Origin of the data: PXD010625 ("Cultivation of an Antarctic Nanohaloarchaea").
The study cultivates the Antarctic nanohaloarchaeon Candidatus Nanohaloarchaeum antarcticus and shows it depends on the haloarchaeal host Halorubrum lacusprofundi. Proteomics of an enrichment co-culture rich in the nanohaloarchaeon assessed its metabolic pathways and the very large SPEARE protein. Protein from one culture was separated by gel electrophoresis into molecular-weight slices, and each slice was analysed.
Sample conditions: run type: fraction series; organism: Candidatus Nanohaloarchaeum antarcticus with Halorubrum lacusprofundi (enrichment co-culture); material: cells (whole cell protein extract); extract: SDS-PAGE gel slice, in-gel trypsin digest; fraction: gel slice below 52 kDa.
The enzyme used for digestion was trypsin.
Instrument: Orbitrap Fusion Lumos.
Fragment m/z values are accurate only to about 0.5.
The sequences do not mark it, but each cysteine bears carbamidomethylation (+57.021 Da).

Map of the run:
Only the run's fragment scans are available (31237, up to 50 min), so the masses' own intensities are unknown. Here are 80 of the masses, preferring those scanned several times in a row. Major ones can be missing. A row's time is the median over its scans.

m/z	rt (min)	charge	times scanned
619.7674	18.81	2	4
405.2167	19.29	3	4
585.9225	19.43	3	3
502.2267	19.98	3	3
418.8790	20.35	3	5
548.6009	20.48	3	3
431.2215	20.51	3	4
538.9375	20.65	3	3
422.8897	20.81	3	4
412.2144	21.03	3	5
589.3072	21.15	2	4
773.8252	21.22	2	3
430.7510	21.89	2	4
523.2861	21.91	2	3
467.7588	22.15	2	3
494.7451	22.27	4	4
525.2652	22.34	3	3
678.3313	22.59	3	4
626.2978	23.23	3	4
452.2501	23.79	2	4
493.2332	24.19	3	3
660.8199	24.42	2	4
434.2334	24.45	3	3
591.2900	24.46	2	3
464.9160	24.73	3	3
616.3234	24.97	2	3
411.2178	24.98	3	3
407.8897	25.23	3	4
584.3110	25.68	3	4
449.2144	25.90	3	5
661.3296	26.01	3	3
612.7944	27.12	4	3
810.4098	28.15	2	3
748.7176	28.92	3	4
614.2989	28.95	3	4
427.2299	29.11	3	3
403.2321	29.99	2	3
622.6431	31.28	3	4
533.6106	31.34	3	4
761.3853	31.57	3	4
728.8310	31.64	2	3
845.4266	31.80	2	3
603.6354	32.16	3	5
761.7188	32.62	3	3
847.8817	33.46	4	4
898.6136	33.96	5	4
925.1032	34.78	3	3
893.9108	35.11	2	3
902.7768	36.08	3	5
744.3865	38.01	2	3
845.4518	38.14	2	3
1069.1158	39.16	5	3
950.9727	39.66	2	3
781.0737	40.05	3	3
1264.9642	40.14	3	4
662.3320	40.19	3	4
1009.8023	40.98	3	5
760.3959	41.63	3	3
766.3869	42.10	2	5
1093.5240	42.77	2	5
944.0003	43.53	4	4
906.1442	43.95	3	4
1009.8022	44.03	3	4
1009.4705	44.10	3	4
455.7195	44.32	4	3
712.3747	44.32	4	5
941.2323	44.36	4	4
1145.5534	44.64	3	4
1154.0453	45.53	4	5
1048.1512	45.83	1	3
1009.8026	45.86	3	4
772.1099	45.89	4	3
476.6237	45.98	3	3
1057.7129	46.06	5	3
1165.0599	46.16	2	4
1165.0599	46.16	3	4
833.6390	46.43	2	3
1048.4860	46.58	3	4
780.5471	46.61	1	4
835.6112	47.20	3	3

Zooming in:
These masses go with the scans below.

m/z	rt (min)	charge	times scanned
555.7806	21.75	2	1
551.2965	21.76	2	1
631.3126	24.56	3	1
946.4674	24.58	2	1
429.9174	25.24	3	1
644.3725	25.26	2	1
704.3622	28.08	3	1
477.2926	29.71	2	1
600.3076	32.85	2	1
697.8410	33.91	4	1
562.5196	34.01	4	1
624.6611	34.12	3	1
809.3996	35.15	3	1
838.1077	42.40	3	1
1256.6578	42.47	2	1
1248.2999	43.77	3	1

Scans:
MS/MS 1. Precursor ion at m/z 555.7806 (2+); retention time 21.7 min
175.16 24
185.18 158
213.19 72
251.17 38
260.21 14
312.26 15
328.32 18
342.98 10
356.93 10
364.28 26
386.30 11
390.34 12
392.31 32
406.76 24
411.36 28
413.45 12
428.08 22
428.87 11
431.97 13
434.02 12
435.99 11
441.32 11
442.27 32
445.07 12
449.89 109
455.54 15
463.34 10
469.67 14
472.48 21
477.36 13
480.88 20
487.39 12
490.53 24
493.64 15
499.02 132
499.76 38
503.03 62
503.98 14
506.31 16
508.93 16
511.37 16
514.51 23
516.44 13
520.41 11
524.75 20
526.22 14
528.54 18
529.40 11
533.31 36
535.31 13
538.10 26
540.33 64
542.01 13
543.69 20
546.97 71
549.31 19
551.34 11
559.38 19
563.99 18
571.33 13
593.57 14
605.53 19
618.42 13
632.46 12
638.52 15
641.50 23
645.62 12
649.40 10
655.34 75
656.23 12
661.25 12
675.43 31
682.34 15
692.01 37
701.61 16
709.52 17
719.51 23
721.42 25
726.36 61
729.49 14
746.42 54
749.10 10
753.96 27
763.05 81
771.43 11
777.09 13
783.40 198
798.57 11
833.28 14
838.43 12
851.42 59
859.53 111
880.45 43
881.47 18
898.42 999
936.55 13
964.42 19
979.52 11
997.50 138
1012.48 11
Possible peptides:
1. IVDGADEVHR (likely, 70%)
2. LVDGADEVHR (unlikely, 25%)
Leucine and isoleucine cannot be told apart here.
Assignments, assuming the first: y1 175.16 | a2 185.18 | b2 213.19 | y7 2+ 392.31 | y3 411.36 | y8 2+ 449.89 | y9 2+ 499.02 | y4 540.33 | prec-H2O 2+ 546.97 | y5 655.34 | y5 isotope 656.23 | y6 726.36 | y7 783.40 | y8-H2O 880.45 | y8-H2O isotope 881.47 | y8 898.42 | y9 997.50

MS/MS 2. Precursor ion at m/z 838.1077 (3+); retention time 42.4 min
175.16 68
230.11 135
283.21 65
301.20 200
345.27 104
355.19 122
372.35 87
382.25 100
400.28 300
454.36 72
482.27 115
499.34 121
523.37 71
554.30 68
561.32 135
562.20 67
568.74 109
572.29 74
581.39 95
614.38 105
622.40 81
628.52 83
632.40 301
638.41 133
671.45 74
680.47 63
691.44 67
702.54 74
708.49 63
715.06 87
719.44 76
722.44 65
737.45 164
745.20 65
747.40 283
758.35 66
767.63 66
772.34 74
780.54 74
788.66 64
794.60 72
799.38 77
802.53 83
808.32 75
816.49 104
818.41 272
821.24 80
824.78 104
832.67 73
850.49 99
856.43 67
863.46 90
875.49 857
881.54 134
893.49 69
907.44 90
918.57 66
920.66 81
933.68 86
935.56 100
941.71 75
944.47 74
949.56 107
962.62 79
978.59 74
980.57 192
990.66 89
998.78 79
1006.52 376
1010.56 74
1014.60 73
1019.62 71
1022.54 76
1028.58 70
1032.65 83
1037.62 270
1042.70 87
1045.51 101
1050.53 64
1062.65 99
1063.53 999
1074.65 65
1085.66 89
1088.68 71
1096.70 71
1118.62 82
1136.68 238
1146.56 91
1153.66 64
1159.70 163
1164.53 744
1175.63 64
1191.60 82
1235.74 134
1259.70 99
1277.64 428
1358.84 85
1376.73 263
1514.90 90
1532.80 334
Possible peptides:
1. SAAAVVDGPLVGVVLTGMGADASEGIR (confident, 99%)
Assignments: y1 175.16 | b3 230.11 | b4-H2O 283.21 | b4 301.20 | y3 345.27 | b5-H2O 382.25 | b5 400.28 | b6 499.34 | y5 561.32 | y5 isotope 562.20 | b13 2+ 568.74 | b7 614.38 | y6 632.40 | b8 671.45 | y7 747.40 | y17 2+ 816.49 | y8 818.41 | b10-H2O 863.46 | y9 875.49 | b10 881.54 | b11-H2O 962.62 | b11 980.57 | y10 1006.52 | b12-H2O 1019.62 | b12 1037.62 | y11-H2O 1045.51 | y11 1063.53 | b13-H2O 1118.62 | b13 1136.68 | y12-H2O 1146.56 | y12 1164.53 | b14 1235.74 | y13-H2O 1259.70 | y13 1277.64 | y14 1376.73 | y16 1532.80

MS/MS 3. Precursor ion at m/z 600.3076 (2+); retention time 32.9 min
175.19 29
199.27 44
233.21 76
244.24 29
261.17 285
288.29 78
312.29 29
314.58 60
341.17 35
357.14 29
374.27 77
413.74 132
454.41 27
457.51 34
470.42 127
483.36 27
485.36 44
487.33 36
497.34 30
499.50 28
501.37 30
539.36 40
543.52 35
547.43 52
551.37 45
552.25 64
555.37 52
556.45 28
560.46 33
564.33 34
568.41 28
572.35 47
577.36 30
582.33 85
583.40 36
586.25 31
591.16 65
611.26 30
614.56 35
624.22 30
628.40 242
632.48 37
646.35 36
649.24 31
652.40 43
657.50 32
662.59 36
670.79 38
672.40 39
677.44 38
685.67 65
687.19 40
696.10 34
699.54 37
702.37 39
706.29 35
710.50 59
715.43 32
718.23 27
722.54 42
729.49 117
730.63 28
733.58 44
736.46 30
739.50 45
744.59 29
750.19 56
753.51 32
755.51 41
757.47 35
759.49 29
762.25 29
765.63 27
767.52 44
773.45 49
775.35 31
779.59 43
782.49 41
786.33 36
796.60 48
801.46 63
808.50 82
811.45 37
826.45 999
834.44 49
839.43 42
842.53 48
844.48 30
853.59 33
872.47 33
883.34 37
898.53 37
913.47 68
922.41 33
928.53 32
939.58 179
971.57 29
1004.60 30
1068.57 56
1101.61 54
Possible peptides:
1. MELPTPQDLR (probable, 95%)
Assignments: y1 175.19 | a2 233.21 | b2 261.17 | y2 288.29 | b3 374.27 | y7 2+ 413.74 | y8 2+ 470.42 | b5 572.35 | y5 628.40 | y6 729.49 | y6 isotope 730.63 | y7-H2O 808.50 | y7 826.45 | y8 939.58 | y9 1068.57

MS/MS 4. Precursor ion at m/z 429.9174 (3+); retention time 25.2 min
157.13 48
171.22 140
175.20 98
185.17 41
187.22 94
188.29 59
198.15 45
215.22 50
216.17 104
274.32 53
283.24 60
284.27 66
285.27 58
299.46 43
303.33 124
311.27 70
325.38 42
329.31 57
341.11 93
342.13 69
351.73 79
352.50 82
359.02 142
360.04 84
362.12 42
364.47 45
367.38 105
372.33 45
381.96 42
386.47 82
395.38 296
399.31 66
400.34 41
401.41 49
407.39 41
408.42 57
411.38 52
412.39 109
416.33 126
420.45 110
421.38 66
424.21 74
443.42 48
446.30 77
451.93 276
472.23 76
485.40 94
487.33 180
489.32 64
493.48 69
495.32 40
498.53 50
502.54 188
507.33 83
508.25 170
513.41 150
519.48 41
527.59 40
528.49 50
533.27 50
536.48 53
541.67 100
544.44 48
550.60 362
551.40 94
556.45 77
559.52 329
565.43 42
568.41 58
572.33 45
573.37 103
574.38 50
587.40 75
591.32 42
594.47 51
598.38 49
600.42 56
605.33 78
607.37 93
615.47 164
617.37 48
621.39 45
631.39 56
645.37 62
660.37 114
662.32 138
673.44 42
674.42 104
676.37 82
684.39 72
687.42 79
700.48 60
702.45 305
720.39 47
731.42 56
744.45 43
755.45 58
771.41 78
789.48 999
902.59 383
Possible peptides:
1. GINTLSSQAIKR (confident, 99%)
Assignments: b2 171.22 | y1 175.20 | y2 303.33 | y6 2+ 351.73 | y7 2+ 395.38 | y3-NH3 399.31 | y3 416.33 | y8 2+ 451.93 | y4 487.33 | y9 2+ 502.54 | y10-H2O 2+ 550.60 | y10 2+ 559.52 | y5 615.47 | b7 673.44 | y6 702.45 | y7 789.48 | y8 902.59

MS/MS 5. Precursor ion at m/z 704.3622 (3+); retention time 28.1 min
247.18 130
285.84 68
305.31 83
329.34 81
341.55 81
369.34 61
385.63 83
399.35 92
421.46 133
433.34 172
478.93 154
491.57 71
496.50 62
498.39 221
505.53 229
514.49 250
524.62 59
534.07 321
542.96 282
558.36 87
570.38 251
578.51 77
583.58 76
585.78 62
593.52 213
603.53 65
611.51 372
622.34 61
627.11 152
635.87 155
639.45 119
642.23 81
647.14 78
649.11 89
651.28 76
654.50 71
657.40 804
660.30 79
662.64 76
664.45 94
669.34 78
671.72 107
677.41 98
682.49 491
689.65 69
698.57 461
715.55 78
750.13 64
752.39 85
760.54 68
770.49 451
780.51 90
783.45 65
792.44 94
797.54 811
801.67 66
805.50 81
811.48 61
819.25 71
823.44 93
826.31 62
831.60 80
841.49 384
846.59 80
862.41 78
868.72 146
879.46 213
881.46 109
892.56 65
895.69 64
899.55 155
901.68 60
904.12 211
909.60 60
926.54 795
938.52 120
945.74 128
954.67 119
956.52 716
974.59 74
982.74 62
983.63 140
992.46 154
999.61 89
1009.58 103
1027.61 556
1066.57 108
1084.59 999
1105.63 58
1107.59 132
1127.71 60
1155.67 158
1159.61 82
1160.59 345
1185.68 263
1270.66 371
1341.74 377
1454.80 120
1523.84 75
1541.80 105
Possible peptides:
1. RLVEIADETGADAISHGATGK (confident, 99%)
Assignments: y6 2+ 285.84 | y3 305.31 | y7 2+ 329.34 | b3 369.34 | b7 2+ 399.35 | y9 2+ 421.46 | y5 433.34 | y10 2+ 478.93 | b4 498.39 | y11-H2O 2+ or b9-H2O 2+ 505.53 | y11 2+ or b9 2+ 514.49 | b10-H2O 2+ or y12-H2O 2+ 534.07 | y12 2+ or b10 2+ 542.96 | y6 570.38 | b11 2+ 578.51 | y13 2+ or b5-H2O 593.52 | b5 611.51 | b12-H2O 2+ 627.11 | b12 2+ 635.87 | y7-H2O 639.45 | a6 654.50 | y7 657.40 | b6-H2O 664.45 | b13 2+ 671.72 | b6 682.49 | prec-H2O 3+ 698.57 | y15 2+ 715.55 | y8-H2O 752.39 | y8 770.49 | b7-NH3 780.51 | b7 797.54 | y9-H2O 823.44 | y9 841.49 | b17 2+ 868.72 | b18 2+ 904.12 | b8-NH3 909.60 | b8 926.54 | y10-H2O 938.52 | b19-H2O 2+ 945.74 | b19 2+ 954.67 | y10 956.52 | a9 999.61 | b9-H2O or y11-H2O 1009.58 | y11 or b9 1027.61 | y12-H2O or b10-H2O 1066.57 | y12 or b10 1084.59 | b11 1155.67 | y13 1185.68 | b12 1270.66 | b13 1341.74 | b14 1454.80 | b15-H2O 1523.84 | b15 1541.80

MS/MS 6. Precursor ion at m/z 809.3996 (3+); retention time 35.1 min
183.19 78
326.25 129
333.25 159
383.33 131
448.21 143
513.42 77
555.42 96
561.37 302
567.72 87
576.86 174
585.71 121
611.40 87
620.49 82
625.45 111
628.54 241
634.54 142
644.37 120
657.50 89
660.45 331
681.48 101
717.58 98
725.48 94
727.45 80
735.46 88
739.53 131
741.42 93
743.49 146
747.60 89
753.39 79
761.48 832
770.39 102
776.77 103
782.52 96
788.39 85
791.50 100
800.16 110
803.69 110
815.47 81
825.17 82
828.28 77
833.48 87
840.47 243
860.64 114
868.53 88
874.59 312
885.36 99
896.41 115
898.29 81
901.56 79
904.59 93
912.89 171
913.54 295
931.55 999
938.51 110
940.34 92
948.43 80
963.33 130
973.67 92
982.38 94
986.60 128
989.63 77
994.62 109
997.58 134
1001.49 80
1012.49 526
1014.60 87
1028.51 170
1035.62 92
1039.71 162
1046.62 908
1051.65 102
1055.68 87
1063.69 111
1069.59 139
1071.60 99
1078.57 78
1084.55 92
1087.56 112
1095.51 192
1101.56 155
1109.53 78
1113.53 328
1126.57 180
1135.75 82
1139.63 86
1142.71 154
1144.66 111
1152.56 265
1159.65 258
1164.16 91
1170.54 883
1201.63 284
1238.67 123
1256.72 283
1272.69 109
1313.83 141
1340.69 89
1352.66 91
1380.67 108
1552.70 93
Possible peptides:
1. VGEARDPDGDTGPLDGLTVLDASR (confident, 99%)
Assignments: y3 333.25 | y4 448.21 | b5 513.42 | y5 561.37 | b12-H2O 2+ 576.86 | b13-H2O 2+ 625.45 | b13 2+ 634.54 | y13 2+ 657.50 | y6 660.45 | b7 725.48 | b15-H2O 2+ 739.53 | y7-H2O 743.49 | y7 761.48 | y23 3+ or b16 2+ 776.77 | prec-H2O 3+ 803.69 | b17 2+ 833.48 | b8 840.47 | y8 874.59 | y9-H2O 913.54 | y9 931.55 | y19-H2O 2+ 948.43 | b10 1012.49 | y20 2+ 1035.62 | y10 1046.62 | b11-H2O 1095.51 | b11 1113.53 | b23 2+ or y22-H2O 2+ 1126.57 | y22 2+ 1135.75 | y11-NH3 1142.71 | b12-H2O 1152.56 | y11 1159.65 | y23 2+ 1164.16 | b12 1170.54 | y12 1256.72 | y13 1313.83 | b14 1380.67 | b16 1552.70

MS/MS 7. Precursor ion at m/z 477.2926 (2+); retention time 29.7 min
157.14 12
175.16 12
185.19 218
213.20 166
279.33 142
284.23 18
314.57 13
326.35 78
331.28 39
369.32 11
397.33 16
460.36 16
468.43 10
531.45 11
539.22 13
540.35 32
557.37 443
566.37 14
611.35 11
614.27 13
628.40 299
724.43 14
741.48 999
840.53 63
Possible peptides:
1. LVLAPEGVR (confident, 99%)
Assignments: y1 175.16 | a2 185.19 | b2 213.20 | y5 2+ 279.33 | b3 326.35 | y3 331.28 | b4 397.33 | y5-NH3 540.35 | y5 557.37 | y6 628.40 | y7 741.48 | y8 840.53

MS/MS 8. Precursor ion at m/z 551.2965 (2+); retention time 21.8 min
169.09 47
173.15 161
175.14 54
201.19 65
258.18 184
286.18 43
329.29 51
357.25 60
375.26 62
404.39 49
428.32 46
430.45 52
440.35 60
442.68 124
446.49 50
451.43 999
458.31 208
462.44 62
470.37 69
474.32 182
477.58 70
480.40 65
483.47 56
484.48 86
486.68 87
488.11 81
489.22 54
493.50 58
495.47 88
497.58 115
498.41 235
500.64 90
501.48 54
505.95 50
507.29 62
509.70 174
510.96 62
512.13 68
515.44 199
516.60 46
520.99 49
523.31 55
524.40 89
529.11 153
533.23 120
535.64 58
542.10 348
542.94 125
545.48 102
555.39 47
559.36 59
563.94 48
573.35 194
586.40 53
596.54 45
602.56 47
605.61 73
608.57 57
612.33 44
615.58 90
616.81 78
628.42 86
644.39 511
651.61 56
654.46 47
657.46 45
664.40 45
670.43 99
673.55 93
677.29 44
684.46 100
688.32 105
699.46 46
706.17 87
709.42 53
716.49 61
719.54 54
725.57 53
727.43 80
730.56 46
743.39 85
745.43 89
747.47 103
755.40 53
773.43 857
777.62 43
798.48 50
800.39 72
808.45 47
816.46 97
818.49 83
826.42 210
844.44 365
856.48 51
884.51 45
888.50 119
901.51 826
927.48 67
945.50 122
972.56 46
Possible peptides: none found

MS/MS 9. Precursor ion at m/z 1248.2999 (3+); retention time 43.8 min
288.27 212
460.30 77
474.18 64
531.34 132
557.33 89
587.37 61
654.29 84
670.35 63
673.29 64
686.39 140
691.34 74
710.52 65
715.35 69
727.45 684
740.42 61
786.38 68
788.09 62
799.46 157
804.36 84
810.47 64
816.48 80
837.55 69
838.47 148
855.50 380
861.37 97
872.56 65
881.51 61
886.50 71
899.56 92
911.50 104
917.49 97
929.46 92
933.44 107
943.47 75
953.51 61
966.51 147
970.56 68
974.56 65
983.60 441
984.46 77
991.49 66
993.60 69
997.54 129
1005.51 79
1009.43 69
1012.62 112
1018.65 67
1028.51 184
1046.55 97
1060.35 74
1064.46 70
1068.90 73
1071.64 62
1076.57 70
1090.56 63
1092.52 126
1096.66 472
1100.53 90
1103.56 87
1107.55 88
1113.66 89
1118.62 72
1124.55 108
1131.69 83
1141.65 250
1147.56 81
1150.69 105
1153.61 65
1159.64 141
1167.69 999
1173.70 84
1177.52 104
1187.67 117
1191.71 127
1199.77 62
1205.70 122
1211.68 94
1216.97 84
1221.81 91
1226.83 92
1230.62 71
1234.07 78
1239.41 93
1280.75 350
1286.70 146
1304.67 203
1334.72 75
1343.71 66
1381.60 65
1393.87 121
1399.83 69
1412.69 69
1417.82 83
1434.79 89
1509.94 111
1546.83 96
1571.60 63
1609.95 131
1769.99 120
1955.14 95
Possible peptides:
1. VITGDAEINDLYLELEGQCTDLIALQQPVAGDLR (confident, 99%)
Assignments: y2 288.27 | y4 460.30 | y5 531.34 | b6 557.33 | b7 686.39 | y7-NH3 710.52 | y7 727.45 | b8 799.46 | y8-H2O 837.55 | y8-NH3 838.47 | y8 855.50 | y9-NH3 966.51 | y9 983.60 | y9 isotope 984.46 | b10 1028.51 | y10 1096.66 | a11 1113.66 | b11-NH3 1124.55 | b11 1141.65 | y11-NH3 1150.69 | y11 1167.69 | y12 1280.75 | b12-H2O 1286.70 | b12 1304.67 | y13 1393.87 | b13-H2O 1399.83 | b13 1417.82 | b14 1546.83 | y15 1609.95 | y16 1769.99 | y18 1955.14

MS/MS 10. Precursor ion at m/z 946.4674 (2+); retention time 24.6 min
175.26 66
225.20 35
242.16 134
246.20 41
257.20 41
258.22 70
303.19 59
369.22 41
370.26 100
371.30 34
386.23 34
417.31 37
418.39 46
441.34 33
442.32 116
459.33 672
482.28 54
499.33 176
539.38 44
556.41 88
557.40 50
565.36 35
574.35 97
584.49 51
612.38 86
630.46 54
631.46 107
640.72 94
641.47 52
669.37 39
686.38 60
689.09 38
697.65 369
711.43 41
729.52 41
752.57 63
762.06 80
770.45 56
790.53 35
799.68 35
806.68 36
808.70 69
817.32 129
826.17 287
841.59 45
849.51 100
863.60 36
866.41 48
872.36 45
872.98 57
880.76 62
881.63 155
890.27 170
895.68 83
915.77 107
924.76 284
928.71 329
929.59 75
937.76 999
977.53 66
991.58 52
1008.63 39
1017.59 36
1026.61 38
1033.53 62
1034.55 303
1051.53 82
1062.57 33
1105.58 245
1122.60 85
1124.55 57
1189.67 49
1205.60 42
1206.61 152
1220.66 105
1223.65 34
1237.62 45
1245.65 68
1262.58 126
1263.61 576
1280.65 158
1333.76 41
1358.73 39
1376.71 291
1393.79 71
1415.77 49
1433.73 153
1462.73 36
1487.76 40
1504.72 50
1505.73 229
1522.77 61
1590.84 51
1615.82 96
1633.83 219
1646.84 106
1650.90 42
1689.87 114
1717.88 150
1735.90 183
Possible peptides:
1. IQQELGTAGQYEDGRAR (confident, 99%)
Assignments: y1 175.26 | b2-NH3 225.20 | b2 242.16 | y2 246.20 | b3 370.26 | b3 isotope 371.30 | y4-H2O 441.34 | y4-NH3 442.32 | y4 459.33 | b4-NH3 482.28 | b4 499.33 | y5-H2O 556.41 | y5 574.35 | a5 584.49 | b5 612.38 | y12 2+ 640.72 | a6 641.47 | b6 669.37 | y6-NH3 686.38 | y13 2+ 697.65 | b7-H2O 752.57 | y14 2+ 762.06 | b7 770.45 | y15 2+ 826.17 | b8 841.59 | y7-NH3 849.51 | y7 866.41 | y16 2+ 890.27 | prec-H2O 2+ 937.76 | y8-NH3 977.53 | b10-H2O 1008.63 | b10 1026.61 | y9-H2O 1033.53 | y9-NH3 1034.55 | y9 1051.53 | y10-NH3 1105.58 | y10 1122.60 | b11 1189.67 | y11-H2O 1205.60 | y11-NH3 1206.61 | y11 1223.65 | y12-H2O 1262.58 | y12-NH3 1263.61 | y12 1280.65 | y13-NH3 1376.71 | y13 1393.79 | b13-H2O 1415.77 | b13 1433.73 | a14 1462.73 | y14-H2O 1504.72 | y14-NH3 1505.73 | y14 1522.77 | y15-NH3 1633.83 | b15 1646.84 | y15 1650.90 | a16 1689.87 | b16 1717.88

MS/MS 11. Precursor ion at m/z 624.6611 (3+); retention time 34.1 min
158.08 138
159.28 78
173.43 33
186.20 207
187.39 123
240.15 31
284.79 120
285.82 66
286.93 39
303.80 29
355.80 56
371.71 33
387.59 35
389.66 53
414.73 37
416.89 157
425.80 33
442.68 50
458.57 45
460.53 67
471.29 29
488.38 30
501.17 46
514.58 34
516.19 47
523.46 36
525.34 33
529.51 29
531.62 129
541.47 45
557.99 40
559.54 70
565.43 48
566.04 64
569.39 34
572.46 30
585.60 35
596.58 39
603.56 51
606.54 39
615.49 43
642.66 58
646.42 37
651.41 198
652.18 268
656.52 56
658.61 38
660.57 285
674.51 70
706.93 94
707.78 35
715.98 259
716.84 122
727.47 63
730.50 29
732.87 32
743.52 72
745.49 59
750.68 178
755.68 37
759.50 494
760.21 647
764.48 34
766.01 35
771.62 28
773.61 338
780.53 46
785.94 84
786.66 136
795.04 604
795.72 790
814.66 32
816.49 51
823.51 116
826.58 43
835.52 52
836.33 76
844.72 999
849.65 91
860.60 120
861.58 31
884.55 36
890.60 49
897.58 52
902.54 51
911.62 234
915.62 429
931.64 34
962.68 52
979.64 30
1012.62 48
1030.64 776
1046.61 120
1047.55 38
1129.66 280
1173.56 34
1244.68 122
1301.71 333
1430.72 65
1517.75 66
Possible peptides: unassigned

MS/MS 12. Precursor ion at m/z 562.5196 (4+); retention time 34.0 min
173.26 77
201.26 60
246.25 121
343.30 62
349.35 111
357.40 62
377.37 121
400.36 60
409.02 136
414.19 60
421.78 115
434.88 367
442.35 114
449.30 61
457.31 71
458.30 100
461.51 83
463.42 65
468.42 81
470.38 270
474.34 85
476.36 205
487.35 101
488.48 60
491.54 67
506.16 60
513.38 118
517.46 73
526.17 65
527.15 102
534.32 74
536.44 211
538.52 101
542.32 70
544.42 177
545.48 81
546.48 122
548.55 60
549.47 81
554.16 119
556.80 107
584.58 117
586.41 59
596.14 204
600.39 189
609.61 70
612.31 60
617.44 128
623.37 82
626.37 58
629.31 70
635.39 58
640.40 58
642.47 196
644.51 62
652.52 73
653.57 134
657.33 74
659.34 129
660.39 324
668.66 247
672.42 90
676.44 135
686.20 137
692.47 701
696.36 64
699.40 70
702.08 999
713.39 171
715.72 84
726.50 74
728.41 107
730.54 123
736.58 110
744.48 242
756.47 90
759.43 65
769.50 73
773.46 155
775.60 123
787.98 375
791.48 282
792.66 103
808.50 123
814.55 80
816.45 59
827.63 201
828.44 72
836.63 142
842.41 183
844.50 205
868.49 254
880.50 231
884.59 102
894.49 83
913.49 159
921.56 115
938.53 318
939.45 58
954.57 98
Possible peptides:
1. GDASRLPFPDDHFDTVVAMR selected as M+1 (probable, 90%)
Assignments: b2 173.26 | b7 2+ 349.35 | y3 377.37 | y4-H2O 458.30 | y4 476.36 | b5 487.35 | y9 2+ 538.52 | b11 2+ 586.41 | y10 2+ 596.14 | b6 600.39 | y11 2+ 653.57 | y6 676.44 | y18 3+ 692.47 | y12 2+ 702.08 | b13 2+ 728.41 | y7-H2O 773.46 | y13 2+ 775.60 | y7 791.48 | y7 isotope 792.66 | a8 816.45 | b15 2+ 836.63 | b8 844.50 | y15 2+ 880.50 | y8-NH3 921.56 | y8 938.53 | y8 isotope 939.45

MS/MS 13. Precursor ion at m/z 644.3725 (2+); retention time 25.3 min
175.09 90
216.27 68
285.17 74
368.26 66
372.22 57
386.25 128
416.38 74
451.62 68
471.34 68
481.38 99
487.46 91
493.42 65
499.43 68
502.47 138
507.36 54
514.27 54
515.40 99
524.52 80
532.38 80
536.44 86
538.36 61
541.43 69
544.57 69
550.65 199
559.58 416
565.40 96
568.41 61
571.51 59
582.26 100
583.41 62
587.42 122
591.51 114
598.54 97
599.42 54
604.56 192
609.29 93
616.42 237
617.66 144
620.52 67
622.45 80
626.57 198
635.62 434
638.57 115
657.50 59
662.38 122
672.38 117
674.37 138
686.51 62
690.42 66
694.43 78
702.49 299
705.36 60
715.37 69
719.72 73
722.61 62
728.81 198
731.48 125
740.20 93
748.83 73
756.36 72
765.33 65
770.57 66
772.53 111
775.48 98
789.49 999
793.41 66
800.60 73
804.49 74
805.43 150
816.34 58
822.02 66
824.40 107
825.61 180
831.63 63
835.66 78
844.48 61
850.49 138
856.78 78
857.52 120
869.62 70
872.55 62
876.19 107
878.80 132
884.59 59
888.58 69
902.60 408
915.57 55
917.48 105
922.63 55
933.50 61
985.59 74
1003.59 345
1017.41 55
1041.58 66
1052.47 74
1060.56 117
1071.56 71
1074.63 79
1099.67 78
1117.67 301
The same neutral mass as scan 4, at another charge and at about the same time. Recurring here: scan 4's y1, y3, y4, y6, y7, y8, y9 2+ and y10 2+.
Possible peptides:
1. GINTLSSQAIKR (confident, 99%)
Assignments: y1 175.09 | b3 285.17 | b4-H2O 368.26 | b4 386.25 | y3 416.38 | a5 471.34 | b5-H2O 481.38 | y4 487.46 | b5 499.43 | y9 2+ 502.47 | y10 2+ 559.58 | b6-H2O 568.41 | prec-H2O 2+ 635.62 | y6 702.49 | y7 789.49 | a9 844.48 | b9 872.55 | y8-H2O 884.59 | y8 902.60 | y9 1003.59 | y10-H2O 1099.67 | y10 1117.67

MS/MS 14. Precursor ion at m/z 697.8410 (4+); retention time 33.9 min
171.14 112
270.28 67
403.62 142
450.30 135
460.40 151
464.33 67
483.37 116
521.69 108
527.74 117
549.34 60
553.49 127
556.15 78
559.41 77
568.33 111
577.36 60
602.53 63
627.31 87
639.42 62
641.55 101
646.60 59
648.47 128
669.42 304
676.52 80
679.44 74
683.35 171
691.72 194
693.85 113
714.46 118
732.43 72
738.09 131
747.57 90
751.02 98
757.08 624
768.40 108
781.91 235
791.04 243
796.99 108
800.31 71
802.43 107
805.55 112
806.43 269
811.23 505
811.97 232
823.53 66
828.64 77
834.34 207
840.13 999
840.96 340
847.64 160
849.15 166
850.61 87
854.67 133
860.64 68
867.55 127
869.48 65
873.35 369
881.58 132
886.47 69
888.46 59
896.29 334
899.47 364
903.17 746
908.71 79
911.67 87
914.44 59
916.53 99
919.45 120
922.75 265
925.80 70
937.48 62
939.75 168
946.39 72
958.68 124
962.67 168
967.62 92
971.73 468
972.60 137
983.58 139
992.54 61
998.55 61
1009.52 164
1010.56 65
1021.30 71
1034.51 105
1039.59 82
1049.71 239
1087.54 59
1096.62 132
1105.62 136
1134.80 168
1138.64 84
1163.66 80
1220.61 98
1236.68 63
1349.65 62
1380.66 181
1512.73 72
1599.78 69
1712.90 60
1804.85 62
Possible peptides:
1. GIVSYGLGVHPDLVCDADLHTYTER selected as M+1 (confident, 99%)
Assignments: b2 171.14 | b3 270.28 | y7 2+ 460.40 | a6 549.34 | y9 2+ 553.49 | b6-H2O 559.41 | y4 568.33 | b6 577.36 | y15 3+ 602.53 | y5 669.42 | y19 3+ 738.09 | b8 747.57 | y20 3+ 757.08 | y13 2+ 796.99 | y6 806.43 | y21 3+ 811.23 | b9-H2O 828.64 | y22 3+ 840.13 | y14 2+ 854.67 | y23 3+ 873.35 | y15 2+ 903.17 | y7 919.45 | y16-H2O 2+ 962.67 | y16 2+ 971.73 | b10 983.58 | y17 2+ 1021.30 | y8 1034.51 | y18 2+ 1049.71 | y9-H2O 1087.54 | y9 1105.62 | y20 2+ 1134.80 | y10 1220.61 | y11 1380.66 | y15 1804.85

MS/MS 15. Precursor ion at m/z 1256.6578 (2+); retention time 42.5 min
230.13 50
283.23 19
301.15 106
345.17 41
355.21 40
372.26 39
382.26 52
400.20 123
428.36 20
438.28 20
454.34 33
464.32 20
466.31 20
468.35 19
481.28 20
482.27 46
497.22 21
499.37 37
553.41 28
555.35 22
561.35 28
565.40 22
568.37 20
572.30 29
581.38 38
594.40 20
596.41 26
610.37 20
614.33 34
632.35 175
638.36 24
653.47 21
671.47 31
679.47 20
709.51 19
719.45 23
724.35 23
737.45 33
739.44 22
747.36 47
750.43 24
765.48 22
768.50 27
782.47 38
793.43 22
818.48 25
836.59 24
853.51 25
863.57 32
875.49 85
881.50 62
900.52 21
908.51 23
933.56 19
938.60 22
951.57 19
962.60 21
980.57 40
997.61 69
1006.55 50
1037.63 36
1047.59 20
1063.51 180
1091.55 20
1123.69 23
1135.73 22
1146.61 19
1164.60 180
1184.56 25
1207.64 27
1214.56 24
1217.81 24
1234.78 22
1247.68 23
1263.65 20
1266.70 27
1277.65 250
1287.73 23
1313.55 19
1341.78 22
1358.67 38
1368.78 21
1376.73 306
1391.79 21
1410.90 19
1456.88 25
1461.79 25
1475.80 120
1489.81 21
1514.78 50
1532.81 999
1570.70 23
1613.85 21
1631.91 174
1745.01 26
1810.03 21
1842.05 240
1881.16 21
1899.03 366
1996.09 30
Same neutral mass as scan 2, in a different charge state and at about the same time. Recurring here: scan 2's y8, y9, y10, y11, y12, y13, y14 and y16.
Possible peptides:
1. SAAAVVDGPLVGVVLTGMGADASEGIR (confident, 99%)
Assignments: b3 230.13 | b4-H2O 283.23 | b4 301.15 | y3 345.17 | a5 372.26 | b5-H2O 382.26 | b5 400.20 | b6-H2O 481.28 | b6 499.37 | y5 561.35 | b7-H2O 596.41 | y6 632.35 | b8-H2O 653.47 | b8 671.47 | y7 747.36 | b9-H2O 750.43 | b9 768.50 | y8 818.48 | a10 853.51 | b10-H2O 863.57 | y9 875.49 | b10 881.50 | b11-H2O 962.60 | b11 980.57 | y10 1006.55 | b12 1037.63 | y11 1063.51 | y12 1164.60 | b14-H2O 1217.81 | prec-H2O 2+ 1247.68 | y13 1277.65 | y14-H2O 1358.67 | y14 1376.73 | y15 1475.80 | y16-H2O 1514.78 | y16 1532.81 | y17-H2O 1613.85 | y17 1631.91 | y18 1745.01 | y19 1842.05 | y20 1899.03 | y21-H2O 1996.09

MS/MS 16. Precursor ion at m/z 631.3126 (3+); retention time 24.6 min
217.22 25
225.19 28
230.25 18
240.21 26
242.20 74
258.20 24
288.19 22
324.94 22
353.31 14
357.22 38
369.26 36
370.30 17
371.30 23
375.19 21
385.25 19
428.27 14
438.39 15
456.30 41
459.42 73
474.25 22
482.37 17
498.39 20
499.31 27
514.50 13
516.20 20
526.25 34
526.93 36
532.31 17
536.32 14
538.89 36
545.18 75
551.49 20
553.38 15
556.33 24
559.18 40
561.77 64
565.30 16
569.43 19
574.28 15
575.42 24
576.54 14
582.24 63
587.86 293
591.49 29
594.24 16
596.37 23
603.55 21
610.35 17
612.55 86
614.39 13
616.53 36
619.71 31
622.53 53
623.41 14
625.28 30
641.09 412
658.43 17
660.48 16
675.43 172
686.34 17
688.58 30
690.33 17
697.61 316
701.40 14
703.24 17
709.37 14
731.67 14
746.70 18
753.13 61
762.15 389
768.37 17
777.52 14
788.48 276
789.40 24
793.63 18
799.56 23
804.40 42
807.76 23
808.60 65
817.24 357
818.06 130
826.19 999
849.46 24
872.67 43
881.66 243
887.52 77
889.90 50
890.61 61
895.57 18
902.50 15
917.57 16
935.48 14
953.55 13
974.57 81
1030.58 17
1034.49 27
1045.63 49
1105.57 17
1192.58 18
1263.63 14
The same neutral mass as scan 10, in a different charge state and at about the same time. The peaks in common include that scan's b2, b4, y4, y12 2+, y13 2+, y14 2+ and y15 2+.
Possible peptides:
1. IQQELGTAGQYEDGRAR (confident, 99%)
Assignments: b2-NH3 225.19 | b2 242.20 | y4 459.42 | b4 499.31 | y5-H2O 556.33 | y16-H2O 3+ 587.86 | y11 2+ or b5 612.55 | y12 2+ 641.09 | y13 2+ 697.61 | y14 2+ 762.15 | y15-H2O 2+ 817.24 | y15 2+ 826.19 | y7-NH3 849.46

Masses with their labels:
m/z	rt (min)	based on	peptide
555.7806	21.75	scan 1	IVDGADEVHR (I or L uncertain)
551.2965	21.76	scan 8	unassigned
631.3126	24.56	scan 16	IQQELGTAGQYEDGRAR
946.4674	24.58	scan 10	IQQELGTAGQYEDGRAR
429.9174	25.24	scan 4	GINTLSSQAIKR
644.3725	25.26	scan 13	GINTLSSQAIKR
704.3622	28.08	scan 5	RLVEIADETGADAISHGATGK
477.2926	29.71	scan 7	LVLAPEGVR
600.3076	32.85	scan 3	MELPTPQDLR
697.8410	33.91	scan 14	GIVSYGLGVHPDLVCDADLHTYTER selected as M+1
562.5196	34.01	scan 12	GDASRLPFPDDHFDTVVAMR selected as M+1
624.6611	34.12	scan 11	unassigned
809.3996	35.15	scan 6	VGEARDPDGDTGPLDGLTVLDASR
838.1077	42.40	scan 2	SAAAVVDGPLVGVVLTGMGADASEGIR
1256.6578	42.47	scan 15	SAAAVVDGPLVGVVLTGMGADASEGIR
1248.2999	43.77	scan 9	VITGDAEINDLYLELEGQCTDLIALQQPVAGDLR